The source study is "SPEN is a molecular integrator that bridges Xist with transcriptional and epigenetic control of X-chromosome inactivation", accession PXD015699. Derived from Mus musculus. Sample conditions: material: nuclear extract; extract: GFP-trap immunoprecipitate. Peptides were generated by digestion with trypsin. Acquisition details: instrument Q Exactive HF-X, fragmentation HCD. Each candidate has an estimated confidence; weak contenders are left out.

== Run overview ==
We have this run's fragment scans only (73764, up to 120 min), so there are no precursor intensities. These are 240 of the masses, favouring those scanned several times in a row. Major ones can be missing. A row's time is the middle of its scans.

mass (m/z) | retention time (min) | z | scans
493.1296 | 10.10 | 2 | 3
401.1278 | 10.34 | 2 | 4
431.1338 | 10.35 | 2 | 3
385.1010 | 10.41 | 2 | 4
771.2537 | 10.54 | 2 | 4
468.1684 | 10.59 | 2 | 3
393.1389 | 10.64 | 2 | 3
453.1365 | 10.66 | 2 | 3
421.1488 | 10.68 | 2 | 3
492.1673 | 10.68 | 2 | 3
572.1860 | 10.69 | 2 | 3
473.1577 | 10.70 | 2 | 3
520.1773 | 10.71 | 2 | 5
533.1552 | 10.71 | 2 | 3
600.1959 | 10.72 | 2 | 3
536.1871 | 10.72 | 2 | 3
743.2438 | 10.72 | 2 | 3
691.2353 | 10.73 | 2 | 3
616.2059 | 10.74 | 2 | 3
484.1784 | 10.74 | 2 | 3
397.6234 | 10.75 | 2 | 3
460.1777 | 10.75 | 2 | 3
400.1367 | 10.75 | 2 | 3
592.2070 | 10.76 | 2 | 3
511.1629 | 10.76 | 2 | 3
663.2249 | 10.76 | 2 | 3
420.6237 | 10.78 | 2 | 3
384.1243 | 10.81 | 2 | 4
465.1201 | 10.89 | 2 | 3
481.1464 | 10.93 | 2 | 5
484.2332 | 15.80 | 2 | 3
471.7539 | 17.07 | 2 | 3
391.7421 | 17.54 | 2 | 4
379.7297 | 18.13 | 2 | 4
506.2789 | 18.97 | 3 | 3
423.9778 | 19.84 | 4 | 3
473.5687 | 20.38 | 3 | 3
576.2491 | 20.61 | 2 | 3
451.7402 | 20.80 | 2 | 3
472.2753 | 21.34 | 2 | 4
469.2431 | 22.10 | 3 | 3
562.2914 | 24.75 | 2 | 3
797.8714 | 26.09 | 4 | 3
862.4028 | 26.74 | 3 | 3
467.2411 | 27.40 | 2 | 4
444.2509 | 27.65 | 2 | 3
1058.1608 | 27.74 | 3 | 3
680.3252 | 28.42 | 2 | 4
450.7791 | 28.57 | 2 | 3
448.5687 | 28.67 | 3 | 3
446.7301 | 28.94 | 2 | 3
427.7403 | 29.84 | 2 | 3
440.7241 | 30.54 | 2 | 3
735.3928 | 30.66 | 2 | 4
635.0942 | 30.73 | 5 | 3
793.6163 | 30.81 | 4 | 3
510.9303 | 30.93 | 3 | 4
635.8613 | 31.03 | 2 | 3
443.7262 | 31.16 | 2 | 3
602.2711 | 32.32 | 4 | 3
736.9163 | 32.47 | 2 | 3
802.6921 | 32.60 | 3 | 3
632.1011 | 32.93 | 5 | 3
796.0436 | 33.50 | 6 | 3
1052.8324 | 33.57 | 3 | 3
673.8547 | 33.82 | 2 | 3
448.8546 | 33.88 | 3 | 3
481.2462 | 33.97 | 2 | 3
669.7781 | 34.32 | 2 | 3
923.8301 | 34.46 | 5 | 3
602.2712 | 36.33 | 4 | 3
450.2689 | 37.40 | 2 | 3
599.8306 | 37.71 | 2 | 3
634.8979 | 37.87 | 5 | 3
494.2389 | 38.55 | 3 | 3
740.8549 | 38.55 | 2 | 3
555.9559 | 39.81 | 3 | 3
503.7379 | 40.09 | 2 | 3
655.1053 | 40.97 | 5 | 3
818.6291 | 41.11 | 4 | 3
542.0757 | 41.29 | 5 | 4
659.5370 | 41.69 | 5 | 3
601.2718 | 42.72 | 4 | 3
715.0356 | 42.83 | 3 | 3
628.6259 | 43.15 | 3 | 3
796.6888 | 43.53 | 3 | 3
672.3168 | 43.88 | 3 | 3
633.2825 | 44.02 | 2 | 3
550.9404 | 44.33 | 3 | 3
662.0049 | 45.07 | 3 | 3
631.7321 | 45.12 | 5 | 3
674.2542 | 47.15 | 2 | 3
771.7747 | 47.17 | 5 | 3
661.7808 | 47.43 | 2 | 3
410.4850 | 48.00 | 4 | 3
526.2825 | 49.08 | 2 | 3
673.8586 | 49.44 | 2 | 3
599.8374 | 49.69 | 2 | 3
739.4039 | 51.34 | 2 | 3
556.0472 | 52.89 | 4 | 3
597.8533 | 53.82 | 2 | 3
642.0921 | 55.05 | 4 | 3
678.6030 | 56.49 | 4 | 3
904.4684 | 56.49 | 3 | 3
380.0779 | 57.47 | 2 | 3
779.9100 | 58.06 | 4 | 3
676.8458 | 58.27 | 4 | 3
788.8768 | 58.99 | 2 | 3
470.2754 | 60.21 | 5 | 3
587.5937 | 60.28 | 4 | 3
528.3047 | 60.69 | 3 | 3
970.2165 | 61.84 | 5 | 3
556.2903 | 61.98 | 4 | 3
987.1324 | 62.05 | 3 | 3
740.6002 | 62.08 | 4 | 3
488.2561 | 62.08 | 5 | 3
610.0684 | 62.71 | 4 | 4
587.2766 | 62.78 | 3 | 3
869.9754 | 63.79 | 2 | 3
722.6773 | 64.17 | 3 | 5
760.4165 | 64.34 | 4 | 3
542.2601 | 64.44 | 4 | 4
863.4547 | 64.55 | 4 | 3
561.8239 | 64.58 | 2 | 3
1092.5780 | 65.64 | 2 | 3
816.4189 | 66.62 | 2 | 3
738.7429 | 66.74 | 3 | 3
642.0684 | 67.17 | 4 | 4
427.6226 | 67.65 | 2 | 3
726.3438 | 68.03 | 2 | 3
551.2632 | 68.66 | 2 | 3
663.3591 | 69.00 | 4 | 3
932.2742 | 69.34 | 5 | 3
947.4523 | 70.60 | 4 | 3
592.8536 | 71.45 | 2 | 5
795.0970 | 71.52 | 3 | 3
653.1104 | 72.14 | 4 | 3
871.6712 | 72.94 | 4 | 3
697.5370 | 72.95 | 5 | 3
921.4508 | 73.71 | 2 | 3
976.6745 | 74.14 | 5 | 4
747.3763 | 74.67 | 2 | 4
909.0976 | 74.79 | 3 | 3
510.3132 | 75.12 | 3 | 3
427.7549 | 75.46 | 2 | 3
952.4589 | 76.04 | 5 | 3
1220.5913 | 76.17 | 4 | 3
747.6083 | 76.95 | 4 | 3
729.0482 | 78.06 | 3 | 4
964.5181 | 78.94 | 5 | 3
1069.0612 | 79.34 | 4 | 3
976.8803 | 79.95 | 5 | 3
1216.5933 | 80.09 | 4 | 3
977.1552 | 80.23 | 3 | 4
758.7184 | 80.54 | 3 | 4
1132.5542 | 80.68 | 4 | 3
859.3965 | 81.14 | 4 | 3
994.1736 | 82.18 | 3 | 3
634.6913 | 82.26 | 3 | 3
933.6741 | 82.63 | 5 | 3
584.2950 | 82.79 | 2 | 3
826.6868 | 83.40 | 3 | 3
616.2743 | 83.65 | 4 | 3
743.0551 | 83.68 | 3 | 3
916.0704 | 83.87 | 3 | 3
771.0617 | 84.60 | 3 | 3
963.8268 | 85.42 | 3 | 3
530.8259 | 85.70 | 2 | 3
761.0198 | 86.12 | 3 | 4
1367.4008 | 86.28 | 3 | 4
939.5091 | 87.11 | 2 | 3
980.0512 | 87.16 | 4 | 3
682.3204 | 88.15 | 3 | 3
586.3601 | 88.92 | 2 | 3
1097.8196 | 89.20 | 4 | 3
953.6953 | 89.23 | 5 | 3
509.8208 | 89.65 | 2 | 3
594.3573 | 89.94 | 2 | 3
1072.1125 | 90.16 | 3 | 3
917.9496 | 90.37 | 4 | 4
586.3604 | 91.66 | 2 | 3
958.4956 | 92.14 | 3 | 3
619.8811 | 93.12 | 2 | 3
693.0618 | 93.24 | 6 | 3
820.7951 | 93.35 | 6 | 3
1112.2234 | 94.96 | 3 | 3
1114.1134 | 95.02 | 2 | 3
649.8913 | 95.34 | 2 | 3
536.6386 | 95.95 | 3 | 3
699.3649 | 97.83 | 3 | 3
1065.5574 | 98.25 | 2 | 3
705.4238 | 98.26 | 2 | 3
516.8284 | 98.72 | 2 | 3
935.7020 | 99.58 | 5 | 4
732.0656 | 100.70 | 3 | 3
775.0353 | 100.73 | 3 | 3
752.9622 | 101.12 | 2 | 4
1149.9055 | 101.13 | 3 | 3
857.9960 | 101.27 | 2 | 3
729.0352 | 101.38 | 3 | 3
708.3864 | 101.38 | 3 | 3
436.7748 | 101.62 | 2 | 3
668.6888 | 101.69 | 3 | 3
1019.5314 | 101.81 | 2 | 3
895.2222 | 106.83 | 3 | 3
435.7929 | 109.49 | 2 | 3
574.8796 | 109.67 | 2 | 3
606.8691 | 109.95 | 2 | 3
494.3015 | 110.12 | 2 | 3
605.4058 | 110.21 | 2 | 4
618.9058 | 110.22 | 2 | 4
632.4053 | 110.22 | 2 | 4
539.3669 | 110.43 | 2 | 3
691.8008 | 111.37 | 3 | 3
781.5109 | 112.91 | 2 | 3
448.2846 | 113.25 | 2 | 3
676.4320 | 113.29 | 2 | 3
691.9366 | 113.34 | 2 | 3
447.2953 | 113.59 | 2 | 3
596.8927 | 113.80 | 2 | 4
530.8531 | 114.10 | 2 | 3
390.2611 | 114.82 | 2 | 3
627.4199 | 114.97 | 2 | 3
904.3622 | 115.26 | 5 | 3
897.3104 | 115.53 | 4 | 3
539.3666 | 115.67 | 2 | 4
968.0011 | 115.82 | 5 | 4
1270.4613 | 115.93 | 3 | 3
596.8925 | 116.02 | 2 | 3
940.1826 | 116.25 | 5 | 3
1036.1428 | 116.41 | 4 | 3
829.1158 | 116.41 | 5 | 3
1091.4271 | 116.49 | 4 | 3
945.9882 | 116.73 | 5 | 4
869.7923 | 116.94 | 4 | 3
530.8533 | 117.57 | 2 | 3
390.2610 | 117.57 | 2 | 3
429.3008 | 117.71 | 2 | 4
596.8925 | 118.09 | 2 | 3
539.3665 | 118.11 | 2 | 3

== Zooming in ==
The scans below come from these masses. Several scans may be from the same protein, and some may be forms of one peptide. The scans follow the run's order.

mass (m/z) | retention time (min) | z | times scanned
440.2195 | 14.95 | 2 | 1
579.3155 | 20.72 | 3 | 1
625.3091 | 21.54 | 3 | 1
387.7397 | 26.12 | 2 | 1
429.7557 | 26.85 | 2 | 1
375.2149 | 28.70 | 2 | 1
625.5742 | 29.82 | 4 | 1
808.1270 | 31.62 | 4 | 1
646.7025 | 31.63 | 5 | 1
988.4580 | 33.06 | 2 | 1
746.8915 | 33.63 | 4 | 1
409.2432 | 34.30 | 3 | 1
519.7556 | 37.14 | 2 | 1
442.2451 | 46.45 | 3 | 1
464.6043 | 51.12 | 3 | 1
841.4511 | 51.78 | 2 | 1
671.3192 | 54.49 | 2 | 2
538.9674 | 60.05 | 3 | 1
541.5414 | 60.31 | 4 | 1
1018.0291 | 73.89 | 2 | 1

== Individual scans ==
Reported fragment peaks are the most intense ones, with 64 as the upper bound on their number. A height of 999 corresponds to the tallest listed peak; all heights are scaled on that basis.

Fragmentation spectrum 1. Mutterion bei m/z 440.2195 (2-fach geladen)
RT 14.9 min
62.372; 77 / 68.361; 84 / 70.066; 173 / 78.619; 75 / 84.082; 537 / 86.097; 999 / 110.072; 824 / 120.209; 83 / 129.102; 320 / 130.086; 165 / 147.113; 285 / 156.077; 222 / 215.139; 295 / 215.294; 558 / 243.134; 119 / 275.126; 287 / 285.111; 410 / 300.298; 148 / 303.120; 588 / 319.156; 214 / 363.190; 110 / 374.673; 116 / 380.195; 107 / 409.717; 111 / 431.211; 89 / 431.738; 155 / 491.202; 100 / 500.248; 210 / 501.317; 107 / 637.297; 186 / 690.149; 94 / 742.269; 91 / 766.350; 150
Proposed peptides:
1) IEHHTDK (near certain, 99%)
Peak labels: 84.082 (immonium K-NH3); 86.097 (immonium L/I); 110.072 (immonium H); 129.102 (y1-H2O); 130.086 (y1-NH3); 147.113 (y1); 215.139 (a2); 243.134 (b2); 275.126 (int HH); 319.156 (y5 2+); 363.190 (y3); 374.673 (y6-H2O 2+); 380.195 (b3); 431.211 (precursor-H2O 2+); 491.202 (int HHTD); 500.248 (y4); 637.297 (y5); 766.350 (y6)

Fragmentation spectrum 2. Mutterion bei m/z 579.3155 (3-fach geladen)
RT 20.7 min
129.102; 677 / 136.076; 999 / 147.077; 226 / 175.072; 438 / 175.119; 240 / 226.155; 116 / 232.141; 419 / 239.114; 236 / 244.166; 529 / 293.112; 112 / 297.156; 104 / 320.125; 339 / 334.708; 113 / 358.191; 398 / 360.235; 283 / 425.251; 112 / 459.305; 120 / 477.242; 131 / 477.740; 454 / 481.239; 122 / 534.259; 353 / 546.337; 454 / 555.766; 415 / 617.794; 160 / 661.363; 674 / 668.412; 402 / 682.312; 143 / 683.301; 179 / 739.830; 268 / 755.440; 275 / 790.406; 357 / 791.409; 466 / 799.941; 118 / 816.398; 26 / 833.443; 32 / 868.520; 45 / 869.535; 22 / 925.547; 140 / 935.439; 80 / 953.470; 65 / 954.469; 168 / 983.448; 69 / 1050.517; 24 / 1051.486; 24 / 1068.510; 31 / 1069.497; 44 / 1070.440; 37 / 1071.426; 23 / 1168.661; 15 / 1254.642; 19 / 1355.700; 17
Proposed peptides:
1) HTETVDKGLSPAQKPK (near certain, 99%)
Peak labels: 129.102 (y1-H2O); 226.155 (y2-H2O); 239.114 (b2); 244.166 (y2); 334.708 (y6 2+); 668.412 (y6); 683.301 (b6); 755.440 (y7); 799.941 (y15 2+); 868.520 (y8); 925.547 (y9); 1050.517 (b10-H2O); 1168.661 (y11)

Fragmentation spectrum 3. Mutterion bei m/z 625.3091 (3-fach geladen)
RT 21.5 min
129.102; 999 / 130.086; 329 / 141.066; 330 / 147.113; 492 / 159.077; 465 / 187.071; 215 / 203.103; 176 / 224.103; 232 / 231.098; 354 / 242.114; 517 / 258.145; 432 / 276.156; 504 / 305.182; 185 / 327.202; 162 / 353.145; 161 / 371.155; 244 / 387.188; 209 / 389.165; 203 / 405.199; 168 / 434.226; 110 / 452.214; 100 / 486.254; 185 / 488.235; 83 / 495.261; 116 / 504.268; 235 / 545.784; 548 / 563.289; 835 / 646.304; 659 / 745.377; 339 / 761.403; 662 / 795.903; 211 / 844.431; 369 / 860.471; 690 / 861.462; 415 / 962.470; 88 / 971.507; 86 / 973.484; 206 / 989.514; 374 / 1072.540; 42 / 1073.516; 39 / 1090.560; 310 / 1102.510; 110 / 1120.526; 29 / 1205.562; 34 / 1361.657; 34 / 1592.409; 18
Proposed peptides:
1) ADPTKGVDQTSKPDETGK (near certain, 99%)
Peak labels: 129.102 (y1-H2O); 130.086 (y1-NH3); 147.113 (y1); 159.077 (a2); 187.071 (b2); 305.182 (y3); 327.202 (int PTK); 434.226 (y4); 495.261 (b5-H2O); 563.289 (y16 3+); 646.304 (y6); 745.377 (y14 2+); 795.903 (y15 2+); 844.431 (y16 2+); 962.470 (y9); 1072.540 (y10-H2O); 1073.516 (y10-NH3); 1205.562 (y11); 1361.657 (y13)
Probably mixed in: GTTEVEKVEEK (2+, m/z 624.82): 276.156 (y2); 389.165 (b4); 405.199 (y3); 488.235 (b5); 504.268 (y4); 761.403 (y6); 860.471 (y7); 973.484 (b9); 989.514 (y8); 1090.560 (y9)

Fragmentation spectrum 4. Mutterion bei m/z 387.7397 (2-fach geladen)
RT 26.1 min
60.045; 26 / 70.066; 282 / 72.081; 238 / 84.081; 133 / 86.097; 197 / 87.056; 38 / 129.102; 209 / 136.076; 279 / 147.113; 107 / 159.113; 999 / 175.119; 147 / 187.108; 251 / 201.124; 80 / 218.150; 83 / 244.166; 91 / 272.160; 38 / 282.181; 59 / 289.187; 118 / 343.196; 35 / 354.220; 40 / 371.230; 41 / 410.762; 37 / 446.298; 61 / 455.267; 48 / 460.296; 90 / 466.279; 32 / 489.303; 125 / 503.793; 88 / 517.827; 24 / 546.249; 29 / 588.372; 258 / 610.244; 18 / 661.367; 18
Proposed peptides:
1) SVVTVAAK (near certain, 99%)
Peak labels: 60.045 (a1); 72.081 (immonium V); 84.081 (immonium K-NH3); 129.102 (y1-H2O); 147.113 (y1); 159.113 (a2); 187.108 (b2); 201.124 (y2-NH3); 218.150 (y2); 272.160 (y3-NH3); 289.187 (y3); 343.196 (int TVAA); 371.230 (y4-NH3); 489.303 (y5); 588.372 (y6)

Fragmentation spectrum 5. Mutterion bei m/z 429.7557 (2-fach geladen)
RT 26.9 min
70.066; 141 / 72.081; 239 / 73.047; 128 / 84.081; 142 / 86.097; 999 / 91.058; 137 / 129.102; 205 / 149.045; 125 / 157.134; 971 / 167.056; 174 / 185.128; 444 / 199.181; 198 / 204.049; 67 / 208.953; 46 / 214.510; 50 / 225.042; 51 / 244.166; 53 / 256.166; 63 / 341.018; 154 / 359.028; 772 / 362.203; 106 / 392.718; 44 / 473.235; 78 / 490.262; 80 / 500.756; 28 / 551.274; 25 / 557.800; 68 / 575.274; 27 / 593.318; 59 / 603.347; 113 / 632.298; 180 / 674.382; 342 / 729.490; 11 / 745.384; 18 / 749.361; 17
Proposed peptides:
1) ALALQNTK (near certain, 98%)
Peak labels: 84.081 (immonium K-NH3); 86.097 (immonium L/I); 129.102 (y1-H2O); 157.134 (a2); 185.128 (b2); 256.166 (b3); 362.203 (y3); 473.235 (y4-NH3); 490.262 (y4); 603.347 (y5); 674.382 (y6)

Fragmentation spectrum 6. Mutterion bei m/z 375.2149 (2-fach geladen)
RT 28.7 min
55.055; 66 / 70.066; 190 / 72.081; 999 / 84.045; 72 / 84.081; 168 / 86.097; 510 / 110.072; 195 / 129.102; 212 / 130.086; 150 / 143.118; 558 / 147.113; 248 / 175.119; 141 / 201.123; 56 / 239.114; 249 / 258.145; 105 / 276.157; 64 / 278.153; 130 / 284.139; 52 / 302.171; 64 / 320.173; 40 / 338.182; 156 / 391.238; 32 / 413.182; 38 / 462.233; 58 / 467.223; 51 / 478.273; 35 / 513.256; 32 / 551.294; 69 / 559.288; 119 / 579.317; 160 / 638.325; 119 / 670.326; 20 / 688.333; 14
Proposed peptides:
1) AVTSIMK (near certain, 99%)
Peak labels: 72.081 (immonium V); 84.081 (immonium K-NH3); 86.097 (immonium L/I); 129.102 (y1-H2O); 130.086 (y1-NH3); 143.118 (a2); 147.113 (y1); 278.153 (y2); 302.171 (int TSI); 391.238 (y3); 478.273 (y4); 579.317 (y5)
Probably mixed in: VTHVEPWEK (3+, m/z 375.53): 201.123 (b2); 276.157 (y2); 338.182 (b3); 462.233 (y3); 559.288 (y4); 688.333 (y5)

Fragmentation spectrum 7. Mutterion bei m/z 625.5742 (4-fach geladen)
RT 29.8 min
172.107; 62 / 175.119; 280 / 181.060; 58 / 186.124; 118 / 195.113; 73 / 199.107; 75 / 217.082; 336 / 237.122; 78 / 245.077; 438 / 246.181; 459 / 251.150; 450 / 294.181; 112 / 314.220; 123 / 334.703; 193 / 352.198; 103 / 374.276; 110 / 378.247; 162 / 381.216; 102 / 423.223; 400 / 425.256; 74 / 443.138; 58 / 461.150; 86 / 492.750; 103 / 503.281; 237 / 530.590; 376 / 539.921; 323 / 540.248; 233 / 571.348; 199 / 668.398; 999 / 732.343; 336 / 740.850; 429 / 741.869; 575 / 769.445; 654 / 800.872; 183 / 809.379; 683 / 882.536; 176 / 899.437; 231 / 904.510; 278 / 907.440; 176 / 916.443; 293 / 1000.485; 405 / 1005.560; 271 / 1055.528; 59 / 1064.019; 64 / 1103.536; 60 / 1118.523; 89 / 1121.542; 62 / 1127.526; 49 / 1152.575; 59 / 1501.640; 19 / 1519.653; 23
Proposed peptides:
1) KGKPHGSRWDDESHITPPVEVK (very likely, 90%)
Peak labels: 186.124 (b2); 195.113 (int PP); 199.107 (int TP); 217.082 (int ES); 245.077 (int DE); 246.181 (y2); 251.150 (int HI); 294.181 (int PPV); 314.220 (b3); 334.703 (y6 2+); 352.198 (int HIT); 423.223 (int PPVE); 539.921 (b14 3+); 571.348 (y5); 668.398 (y6); 732.343 (b13-NH3 2+); 740.850 (b13 2+); 769.445 (y7); 800.872 (b14-NH3 2+); 809.379 (b14 2+); 882.536 (y8); 907.440 (b16-H2O 2+); 916.443 (b16 2+)

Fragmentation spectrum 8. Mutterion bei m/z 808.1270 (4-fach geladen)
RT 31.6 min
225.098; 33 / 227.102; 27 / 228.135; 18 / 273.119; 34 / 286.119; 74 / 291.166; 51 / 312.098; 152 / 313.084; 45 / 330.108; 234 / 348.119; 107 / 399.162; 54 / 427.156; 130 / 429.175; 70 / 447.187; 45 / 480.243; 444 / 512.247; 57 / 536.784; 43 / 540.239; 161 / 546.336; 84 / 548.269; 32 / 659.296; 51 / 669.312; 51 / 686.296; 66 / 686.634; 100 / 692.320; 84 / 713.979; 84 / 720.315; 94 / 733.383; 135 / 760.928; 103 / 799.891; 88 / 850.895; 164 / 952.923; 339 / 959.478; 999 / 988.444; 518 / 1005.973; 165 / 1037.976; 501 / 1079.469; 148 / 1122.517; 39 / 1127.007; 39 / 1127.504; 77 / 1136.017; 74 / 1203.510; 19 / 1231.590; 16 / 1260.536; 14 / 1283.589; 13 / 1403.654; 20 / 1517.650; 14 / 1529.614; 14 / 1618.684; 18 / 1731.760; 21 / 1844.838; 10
Proposed peptides:
1) SDSHLGAYSAHKSENLEDDTLPEGKQESGK (very likely, 90%)
Peak labels: 225.098 (int SH); 227.102 (int PE); 228.135 (int NL); 291.166 (y3); 399.162 (a4); 427.156 (b4); 480.243 (y9 2+); 512.247 (a5); 536.784 (y10 2+); 540.239 (b5); 548.269 (y5); 686.296 (b19 3+); 686.634 (b19 3+ isotope); 733.383 (y7); 959.478 (y9); 988.444 (y18 2+); 1079.469 (b20 2+); 1127.007 (b21-H2O 2+); 1127.504 (b21-NH3 2+); 1136.017 (b21 2+); 1403.654 (y13)

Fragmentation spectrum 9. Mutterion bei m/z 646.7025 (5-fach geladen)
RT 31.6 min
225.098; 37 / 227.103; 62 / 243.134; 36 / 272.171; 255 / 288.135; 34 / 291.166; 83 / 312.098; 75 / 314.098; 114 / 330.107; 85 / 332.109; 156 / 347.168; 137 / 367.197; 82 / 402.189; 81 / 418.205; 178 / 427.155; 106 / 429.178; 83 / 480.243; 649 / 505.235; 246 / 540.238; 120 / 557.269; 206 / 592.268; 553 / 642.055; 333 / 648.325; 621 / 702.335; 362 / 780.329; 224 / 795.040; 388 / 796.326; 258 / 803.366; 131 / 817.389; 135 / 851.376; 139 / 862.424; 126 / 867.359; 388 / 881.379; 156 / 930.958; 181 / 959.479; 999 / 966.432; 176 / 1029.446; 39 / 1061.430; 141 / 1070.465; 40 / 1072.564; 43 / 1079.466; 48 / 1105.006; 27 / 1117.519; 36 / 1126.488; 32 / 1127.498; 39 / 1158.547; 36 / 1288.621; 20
Same neutral mass as scan 8, at another charge and at about the same time. Recurring here: that scan's b4, b5, b20 2+, y3, y9 and y9 2+.
Proposed peptides:
1) SDSHLGAYSAHKSENLEDDTLPEGKQESGK (very likely, 90%)
Peak labels: 291.166 (y3); 314.098 (int DDT-H2O); 332.109 (int DDT); 367.197 (y7 2+); 427.155 (b4); 480.243 (y9 2+); 540.238 (b5); 702.335 (y13 2+); 862.424 (y8); 959.479 (y9); 1070.465 (b20-H2O 2+); 1072.564 (y10); 1079.466 (b20 2+); 1126.488 (b11); 1127.498 (b21-NH3 2+); 1288.621 (y12)

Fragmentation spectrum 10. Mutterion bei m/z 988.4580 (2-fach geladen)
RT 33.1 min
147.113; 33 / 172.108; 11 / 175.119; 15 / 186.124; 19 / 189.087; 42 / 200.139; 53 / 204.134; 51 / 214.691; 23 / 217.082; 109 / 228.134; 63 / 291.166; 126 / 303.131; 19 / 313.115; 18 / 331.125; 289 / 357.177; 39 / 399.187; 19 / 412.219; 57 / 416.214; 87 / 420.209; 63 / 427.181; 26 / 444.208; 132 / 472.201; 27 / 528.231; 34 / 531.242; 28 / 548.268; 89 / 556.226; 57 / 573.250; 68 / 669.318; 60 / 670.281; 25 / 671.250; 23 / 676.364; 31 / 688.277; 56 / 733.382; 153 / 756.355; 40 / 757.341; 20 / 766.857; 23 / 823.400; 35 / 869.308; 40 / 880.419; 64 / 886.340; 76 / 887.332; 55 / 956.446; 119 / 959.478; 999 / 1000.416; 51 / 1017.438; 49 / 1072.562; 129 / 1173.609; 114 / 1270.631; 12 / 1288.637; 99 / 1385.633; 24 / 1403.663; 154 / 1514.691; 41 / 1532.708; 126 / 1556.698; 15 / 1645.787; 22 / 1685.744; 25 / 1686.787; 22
Compared with scan 9, the neutral mass is about 1253.57 Da lighter. Recurring here: scan 9's y3, y9, y10 and y12.
Proposed peptides:
1) SENLEDDTLPEGKQESGK (near certain, 99%)
Peak labels: 147.113 (y1); 186.124 (y2-H2O); 189.087 (a2); 200.139 (int NL-CO); 204.134 (y2); 217.082 (b2); 228.134 (int NL); 291.166 (y3); 303.131 (a3); 313.115 (b3-H2O); 331.125 (b3); 357.177 (int ENL); 412.219 (int PEGK); 416.214 (a4); 420.209 (y4); 427.181 (b4-NH3); 444.208 (b4); 472.201 (int NLED); 531.242 (y5-NH3); 548.268 (y5); 556.226 (b5-NH3); 573.250 (b5); 669.318 (int PEGKQE); 671.250 (b6-NH3); 676.364 (y6); 688.277 (b6); 733.382 (y7); 766.857 (y14 2+); 823.400 (y15 2+); 880.419 (y16 2+); 886.340 (b8-H2O); 887.332 (b8-NH3); 959.478 (y9); 1000.416 (b9-NH3); 1017.438 (b9); 1072.562 (y10); 1173.609 (y11); 1270.631 (y12-H2O); 1288.637 (y12); 1403.663 (y13); 1514.691 (y14-H2O); 1532.708 (y14); 1556.698 (b14); 1645.787 (y15); 1685.744 (b15)

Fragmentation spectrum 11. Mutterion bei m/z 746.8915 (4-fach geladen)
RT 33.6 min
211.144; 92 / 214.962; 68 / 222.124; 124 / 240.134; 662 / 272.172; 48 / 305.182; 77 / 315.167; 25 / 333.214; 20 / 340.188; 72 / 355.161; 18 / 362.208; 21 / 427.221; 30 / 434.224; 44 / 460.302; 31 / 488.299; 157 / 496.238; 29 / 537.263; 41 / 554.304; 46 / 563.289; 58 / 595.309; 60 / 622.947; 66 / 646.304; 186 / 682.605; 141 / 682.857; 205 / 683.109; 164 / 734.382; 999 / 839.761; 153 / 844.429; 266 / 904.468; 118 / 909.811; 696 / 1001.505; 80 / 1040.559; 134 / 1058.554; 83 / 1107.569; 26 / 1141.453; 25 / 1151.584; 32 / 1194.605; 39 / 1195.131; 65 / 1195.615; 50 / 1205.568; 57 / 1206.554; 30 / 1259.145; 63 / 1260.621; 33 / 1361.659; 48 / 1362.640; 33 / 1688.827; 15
Against scan 3, this peptide measures about 1110.63 Da heavier. Recurring here: scan 3's y3, y4, y6, y11, y13, y16 2+ and y16 3+.
Proposed peptides:
1) EKPIESSVIKADPTKGVDQTSKPDETGK (very likely, 90%)
Peak labels: 211.144 (int PI); 240.134 (b2-H2O); 305.182 (y3); 315.167 (int KAD); 340.188 (int PIE); 427.221 (b8-NH3 2+); 434.224 (y4); 537.263 (y10-NH3 2+); 563.289 (y16 3+); 646.304 (y6); 682.605 (y26 4+); 682.857 (y26 4+ isotope); 683.109 (y26 4+ 2nd isotope); 839.761 (y24 3+); 844.429 (y16 2+); 909.811 (y26 3+); 1001.505 (y19 2+); 1107.569 (y21 2+); 1194.605 (y23 2+); 1205.568 (y11); 1259.145 (y24 2+); 1361.659 (y13)

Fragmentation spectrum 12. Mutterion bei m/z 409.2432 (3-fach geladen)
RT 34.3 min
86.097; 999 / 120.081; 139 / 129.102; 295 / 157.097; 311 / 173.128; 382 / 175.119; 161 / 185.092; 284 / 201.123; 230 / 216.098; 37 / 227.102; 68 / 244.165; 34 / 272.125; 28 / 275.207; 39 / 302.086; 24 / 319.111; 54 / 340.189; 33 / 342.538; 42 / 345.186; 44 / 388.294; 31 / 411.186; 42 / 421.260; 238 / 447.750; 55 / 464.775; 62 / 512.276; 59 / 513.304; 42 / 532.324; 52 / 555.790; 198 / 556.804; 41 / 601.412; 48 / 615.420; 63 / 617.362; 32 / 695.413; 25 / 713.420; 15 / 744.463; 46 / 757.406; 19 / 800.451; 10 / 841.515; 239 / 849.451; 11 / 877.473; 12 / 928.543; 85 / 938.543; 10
Proposed peptides:
1) ISPSPELNLKK (near certain, 99%)
Peak labels: 86.097 (immonium L/I); 129.102 (y1-H2O); 157.097 (int SP-CO); 173.128 (a2); 185.092 (int SP); 201.123 (b2); 227.102 (int PE); 272.125 (int SPS); 275.207 (y2); 340.189 (int PEL); 342.538 (y9 3+); 388.294 (y3); 411.186 (int PSPE); 421.260 (y7 2+); 464.775 (y8 2+); 513.304 (y9 2+); 615.420 (y5); 695.413 (int PELNLK); 744.463 (y6); 841.515 (y7); 928.543 (y8)

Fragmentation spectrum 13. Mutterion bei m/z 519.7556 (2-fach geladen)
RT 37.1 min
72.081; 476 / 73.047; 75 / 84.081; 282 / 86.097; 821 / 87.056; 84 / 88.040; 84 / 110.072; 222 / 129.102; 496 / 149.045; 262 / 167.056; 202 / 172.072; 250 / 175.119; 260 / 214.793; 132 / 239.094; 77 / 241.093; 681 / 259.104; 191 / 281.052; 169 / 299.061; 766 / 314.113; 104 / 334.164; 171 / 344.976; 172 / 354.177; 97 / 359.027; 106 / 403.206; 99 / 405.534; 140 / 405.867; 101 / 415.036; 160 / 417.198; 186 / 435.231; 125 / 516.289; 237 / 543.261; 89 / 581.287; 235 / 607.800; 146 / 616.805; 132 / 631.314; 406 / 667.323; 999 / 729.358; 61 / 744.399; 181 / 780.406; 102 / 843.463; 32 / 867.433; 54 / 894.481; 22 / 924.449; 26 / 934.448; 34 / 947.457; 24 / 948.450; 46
Proposed peptides:
1) NGSIPTYMR (near certain, 99%)
Peak labels: 86.097 (immonium L/I); 87.056 (a1); 172.072 (b2); 175.119 (y1); 241.093 (b3-H2O); 259.104 (b3); 334.164 (y5 2+); 354.177 (b4-H2O); 667.323 (y5); 780.406 (y6); 867.433 (y7)

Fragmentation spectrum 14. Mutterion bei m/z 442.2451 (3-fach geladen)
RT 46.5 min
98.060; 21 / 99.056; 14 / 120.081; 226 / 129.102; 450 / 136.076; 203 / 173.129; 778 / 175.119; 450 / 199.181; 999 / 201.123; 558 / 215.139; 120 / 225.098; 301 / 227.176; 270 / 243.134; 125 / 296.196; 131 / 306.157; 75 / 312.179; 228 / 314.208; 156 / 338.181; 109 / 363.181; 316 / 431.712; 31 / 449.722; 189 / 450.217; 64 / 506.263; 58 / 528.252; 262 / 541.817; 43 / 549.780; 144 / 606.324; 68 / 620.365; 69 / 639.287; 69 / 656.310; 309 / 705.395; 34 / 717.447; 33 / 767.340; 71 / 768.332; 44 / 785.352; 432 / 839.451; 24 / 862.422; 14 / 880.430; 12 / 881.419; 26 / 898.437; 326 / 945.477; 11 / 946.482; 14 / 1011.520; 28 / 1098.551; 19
Proposed peptides:
1) LLSLLEQSEHR (near certain, 99%)
Peak labels: 173.129 (int LS-CO); 175.119 (y1); 199.181 (a2); 201.123 (int LS); 215.139 (int LE-CO); 227.176 (b2); 243.134 (int LE); 296.196 (b3-H2O); 312.179 (y2); 314.208 (b3); 449.722 (y7 2+); 506.263 (y8 2+); 528.252 (y4); 549.780 (y9 2+); 606.324 (y10 2+); 639.287 (y5-NH3); 656.310 (y5); 767.340 (y6-H2O); 768.332 (y6-NH3); 785.352 (y6); 880.430 (y7-H2O); 881.419 (y7-NH3); 898.437 (y7); 1011.520 (y8); 1098.551 (y9)

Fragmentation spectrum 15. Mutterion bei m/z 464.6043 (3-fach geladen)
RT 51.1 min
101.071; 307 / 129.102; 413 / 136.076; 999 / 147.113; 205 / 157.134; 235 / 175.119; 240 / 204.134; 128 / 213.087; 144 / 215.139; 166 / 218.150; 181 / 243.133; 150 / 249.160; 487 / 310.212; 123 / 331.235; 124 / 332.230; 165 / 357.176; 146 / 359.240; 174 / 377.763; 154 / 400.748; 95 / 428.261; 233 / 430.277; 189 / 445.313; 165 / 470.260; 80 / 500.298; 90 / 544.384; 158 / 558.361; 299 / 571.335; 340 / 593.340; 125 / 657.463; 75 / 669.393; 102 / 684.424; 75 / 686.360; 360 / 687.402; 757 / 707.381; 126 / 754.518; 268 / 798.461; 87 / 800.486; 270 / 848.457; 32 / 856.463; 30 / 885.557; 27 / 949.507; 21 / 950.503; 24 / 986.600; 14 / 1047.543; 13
Proposed peptides:
1) YIETMPLVIKGK (near certain, 99%)
Peak labels: 129.102 (y1-H2O); 136.076 (immonium Y); 147.113 (y1); 204.134 (y2); 249.160 (a2); 310.212 (int PLV); 332.230 (y3); 377.763 (y7 2+); 445.313 (y4); 544.384 (y5); 657.463 (y6); 754.518 (y7); 885.557 (y8); 986.600 (y9)

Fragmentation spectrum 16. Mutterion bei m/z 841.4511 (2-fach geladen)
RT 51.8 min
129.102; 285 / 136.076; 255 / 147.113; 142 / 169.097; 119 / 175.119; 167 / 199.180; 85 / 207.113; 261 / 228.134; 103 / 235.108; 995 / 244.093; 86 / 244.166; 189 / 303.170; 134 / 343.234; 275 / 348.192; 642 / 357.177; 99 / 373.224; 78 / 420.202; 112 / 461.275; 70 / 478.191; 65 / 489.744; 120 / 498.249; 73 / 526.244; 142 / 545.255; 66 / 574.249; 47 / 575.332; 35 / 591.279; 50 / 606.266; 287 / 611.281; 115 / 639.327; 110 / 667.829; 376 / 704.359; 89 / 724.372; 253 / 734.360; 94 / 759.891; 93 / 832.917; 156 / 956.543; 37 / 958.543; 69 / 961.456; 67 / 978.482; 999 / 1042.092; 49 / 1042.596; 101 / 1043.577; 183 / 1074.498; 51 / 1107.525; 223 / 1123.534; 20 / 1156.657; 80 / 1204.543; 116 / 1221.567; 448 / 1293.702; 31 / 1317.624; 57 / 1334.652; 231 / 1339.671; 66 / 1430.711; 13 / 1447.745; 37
Proposed peptides:
1) MSGLHISGQSVLEPVK (very likely, 90%)
Peak labels: 129.102 (y1-H2O); 147.113 (y1); 343.234 (y3); 498.249 (a5); 526.244 (b5); 639.327 (b6); 759.891 (b15-NH3 2+); 956.543 (y9); 1043.577 (y10); 1156.657 (y11); 1339.671 (b13)
Probably mixed in: YAILNEPFKGEMNR (2+, m/z 841.42): 175.119 (y1); 235.108 (b2); 348.192 (b3); 420.202 (y3); 461.275 (b4); 606.266 (y5); 704.359 (b6); 734.360 (y6); 978.482 (y8); 1107.525 (y9); 1221.567 (y10); 1334.652 (y11); 1447.745 (y12)

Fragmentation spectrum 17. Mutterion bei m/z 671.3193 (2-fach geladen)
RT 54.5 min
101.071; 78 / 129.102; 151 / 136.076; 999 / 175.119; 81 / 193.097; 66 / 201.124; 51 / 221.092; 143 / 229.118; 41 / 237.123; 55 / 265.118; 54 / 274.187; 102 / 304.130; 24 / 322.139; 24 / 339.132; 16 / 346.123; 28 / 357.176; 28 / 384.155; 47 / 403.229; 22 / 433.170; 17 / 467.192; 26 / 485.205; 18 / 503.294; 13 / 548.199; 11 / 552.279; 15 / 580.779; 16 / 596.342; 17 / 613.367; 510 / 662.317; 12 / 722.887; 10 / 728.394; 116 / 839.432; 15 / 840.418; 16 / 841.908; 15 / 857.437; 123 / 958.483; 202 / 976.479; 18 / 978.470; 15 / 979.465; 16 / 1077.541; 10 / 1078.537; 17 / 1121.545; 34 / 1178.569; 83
Proposed peptides:
1) YGYTEDPLEVR (near certain, 99%)
Peak labels: 136.076 (immonium Y); 175.119 (y1); 193.097 (a2); 201.124 (int EV-CO); 221.092 (b2); 229.118 (int EV); 237.123 (int YT-CO); 265.118 (int YT); 274.187 (y2); 304.130 (int GYT-H2O); 322.139 (int GYT); 346.123 (int TED); 384.155 (b3); 403.229 (y3); 467.192 (b4-H2O); 485.205 (b4); 580.779 (y10-H2O 2+); 596.342 (y5-NH3); 613.367 (y5); 662.317 (precursor-H2O 2+); 728.394 (y6); 839.432 (y7-H2O); 857.437 (y7); 958.483 (y8); 1121.545 (y9); 1178.569 (y10)

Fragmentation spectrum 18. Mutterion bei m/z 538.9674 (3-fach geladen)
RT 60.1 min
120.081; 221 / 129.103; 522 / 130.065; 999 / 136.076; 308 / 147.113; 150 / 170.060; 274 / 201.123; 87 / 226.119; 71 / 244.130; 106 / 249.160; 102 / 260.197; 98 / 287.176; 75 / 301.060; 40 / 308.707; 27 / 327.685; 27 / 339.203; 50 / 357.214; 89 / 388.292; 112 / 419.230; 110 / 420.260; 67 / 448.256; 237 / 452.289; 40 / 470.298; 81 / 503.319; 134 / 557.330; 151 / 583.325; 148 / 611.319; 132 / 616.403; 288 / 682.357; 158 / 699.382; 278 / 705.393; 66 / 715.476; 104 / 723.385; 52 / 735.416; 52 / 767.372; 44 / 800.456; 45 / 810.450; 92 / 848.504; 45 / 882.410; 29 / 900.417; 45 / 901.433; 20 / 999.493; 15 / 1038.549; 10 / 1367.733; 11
Proposed peptides:
1) ISQQLQDWLKDIK (likely, 80%)
2) none of these (long shot, 20%)
Peak labels: 129.103 (y1-H2O); 147.113 (y1); 201.123 (b2); 260.197 (y2); 308.707 (y5 2+); 357.214 (y3-H2O); 470.298 (int LKDI); 503.319 (y4); 616.403 (y5); 699.382 (y11-NH3 2+); 999.493 (b8)

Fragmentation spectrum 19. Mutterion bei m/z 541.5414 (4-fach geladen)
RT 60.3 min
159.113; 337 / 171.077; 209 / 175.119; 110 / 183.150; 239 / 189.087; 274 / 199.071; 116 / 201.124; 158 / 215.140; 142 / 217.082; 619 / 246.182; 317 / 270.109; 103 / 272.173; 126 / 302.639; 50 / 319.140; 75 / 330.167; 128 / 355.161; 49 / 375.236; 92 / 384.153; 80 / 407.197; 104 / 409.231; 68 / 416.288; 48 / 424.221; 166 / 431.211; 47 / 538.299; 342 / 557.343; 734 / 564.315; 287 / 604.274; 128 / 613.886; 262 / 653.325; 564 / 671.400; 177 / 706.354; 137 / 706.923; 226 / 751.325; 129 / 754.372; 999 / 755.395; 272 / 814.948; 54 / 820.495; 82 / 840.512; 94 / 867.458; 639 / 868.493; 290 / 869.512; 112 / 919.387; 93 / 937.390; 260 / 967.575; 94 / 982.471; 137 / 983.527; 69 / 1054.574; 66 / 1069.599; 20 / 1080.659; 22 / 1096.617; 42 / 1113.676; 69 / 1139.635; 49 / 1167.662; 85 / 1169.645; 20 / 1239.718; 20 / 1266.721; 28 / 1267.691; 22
Proposed peptides:
1) KDYQSEADLPIRSPFGIVK (very likely, 90%)
Peak labels: 246.182 (y2); 302.639 (b5-H2O 2+); 407.197 (b3); 416.288 (y4); 557.343 (y10 2+); 604.274 (b5-H2O); 613.886 (y11 2+); 671.400 (y12 2+); 706.923 (y13 2+); 751.325 (b6); 814.948 (y15 2+); 919.387 (b8-H2O); 937.390 (b8); 1113.676 (y10)

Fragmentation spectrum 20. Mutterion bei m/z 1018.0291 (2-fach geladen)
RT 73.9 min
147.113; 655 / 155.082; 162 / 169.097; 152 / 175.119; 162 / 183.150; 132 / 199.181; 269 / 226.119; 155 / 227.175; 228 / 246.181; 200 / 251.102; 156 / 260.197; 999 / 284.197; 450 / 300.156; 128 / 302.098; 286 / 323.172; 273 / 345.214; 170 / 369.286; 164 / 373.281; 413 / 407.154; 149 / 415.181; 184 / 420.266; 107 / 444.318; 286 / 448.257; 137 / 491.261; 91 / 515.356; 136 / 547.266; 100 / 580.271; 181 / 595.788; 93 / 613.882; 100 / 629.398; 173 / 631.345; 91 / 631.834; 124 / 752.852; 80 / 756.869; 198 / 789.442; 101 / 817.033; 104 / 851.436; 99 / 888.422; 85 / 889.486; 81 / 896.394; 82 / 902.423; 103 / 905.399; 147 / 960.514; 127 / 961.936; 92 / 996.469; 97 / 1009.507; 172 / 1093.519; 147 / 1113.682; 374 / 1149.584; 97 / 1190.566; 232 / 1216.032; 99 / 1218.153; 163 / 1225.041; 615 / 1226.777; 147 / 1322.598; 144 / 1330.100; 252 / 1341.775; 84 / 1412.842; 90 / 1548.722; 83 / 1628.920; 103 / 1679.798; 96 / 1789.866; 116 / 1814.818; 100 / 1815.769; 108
Against scan 19, this peptide measures about 128.09 Da lighter. Recurring here: scan 19's y2, y10 and y11 2+.
Proposed peptides:
1) DYQSEADLPIRSPFGIVK (very likely, 90%)
Peak labels: 147.113 (y1); 246.181 (y2); 251.102 (a2); 300.156 (int ADL); 407.154 (b3); 613.882 (y11 2+); 960.514 (y17 2+); 1009.507 (precursor-NH3 2+); 1113.682 (y10); 1226.777 (y11); 1341.775 (y12); 1412.842 (y13); 1628.920 (y15); 1789.866 (b16)

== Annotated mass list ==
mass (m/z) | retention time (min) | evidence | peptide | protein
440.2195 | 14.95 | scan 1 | IEHHTDK | Znf638
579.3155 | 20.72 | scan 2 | HTETVDKGLSPAQKPK | Znf638
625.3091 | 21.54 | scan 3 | ADPTKGVDQTSKPDETGK | a variant or close relative of Znf638
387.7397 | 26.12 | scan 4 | SVVTVAAK | Znf638
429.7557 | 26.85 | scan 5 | ALALQNTK | Znf638
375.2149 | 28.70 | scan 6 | AVTSIMK | Znf638
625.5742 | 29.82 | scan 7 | KGKPHGSRWDDESHITPPVEVK | Znf638
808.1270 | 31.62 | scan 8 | SDSHLGAYSAHKSENLEDDTLPEGKQESGK | Znf638
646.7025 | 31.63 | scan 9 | SDSHLGAYSAHKSENLEDDTLPEGKQESGK | Znf638
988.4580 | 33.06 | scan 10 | SENLEDDTLPEGKQESGK | Znf638
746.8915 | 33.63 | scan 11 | EKPIESSVIKADPTKGVDQTSKPDETGK | a variant or close relative of Znf638
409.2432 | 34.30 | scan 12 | ISPSPELNLKK | Znf638
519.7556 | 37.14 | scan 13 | NGSIPTYMR | Clasp2
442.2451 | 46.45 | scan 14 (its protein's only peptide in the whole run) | LLSLLEQSEHR | Uimc1 (rests on one peptide)
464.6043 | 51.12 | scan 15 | YIETMPLVIKGK | Znf638
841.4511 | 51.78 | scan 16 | MSGLHISGQSVLEPVK | Znf638
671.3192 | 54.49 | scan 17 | YGYTEDPLEVR | Znf638
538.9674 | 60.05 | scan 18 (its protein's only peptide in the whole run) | ISQQLQDWLKDIK (uncertain) | Prss16, if the peptide is right (rests on one peptide)
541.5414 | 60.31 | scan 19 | KDYQSEADLPIRSPFGIVK | Znf638
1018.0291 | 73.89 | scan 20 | DYQSEADLPIRSPFGIVK | Znf638

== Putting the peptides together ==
- Scans 1, 2, 3, 4, 5, 6, 7, 8, 9, 10, 11, 12, 15, 16, 17, 19 and 20: 16 peptides of Zinc finger protein 638 (Znf638, Q61464) or of its close relatives.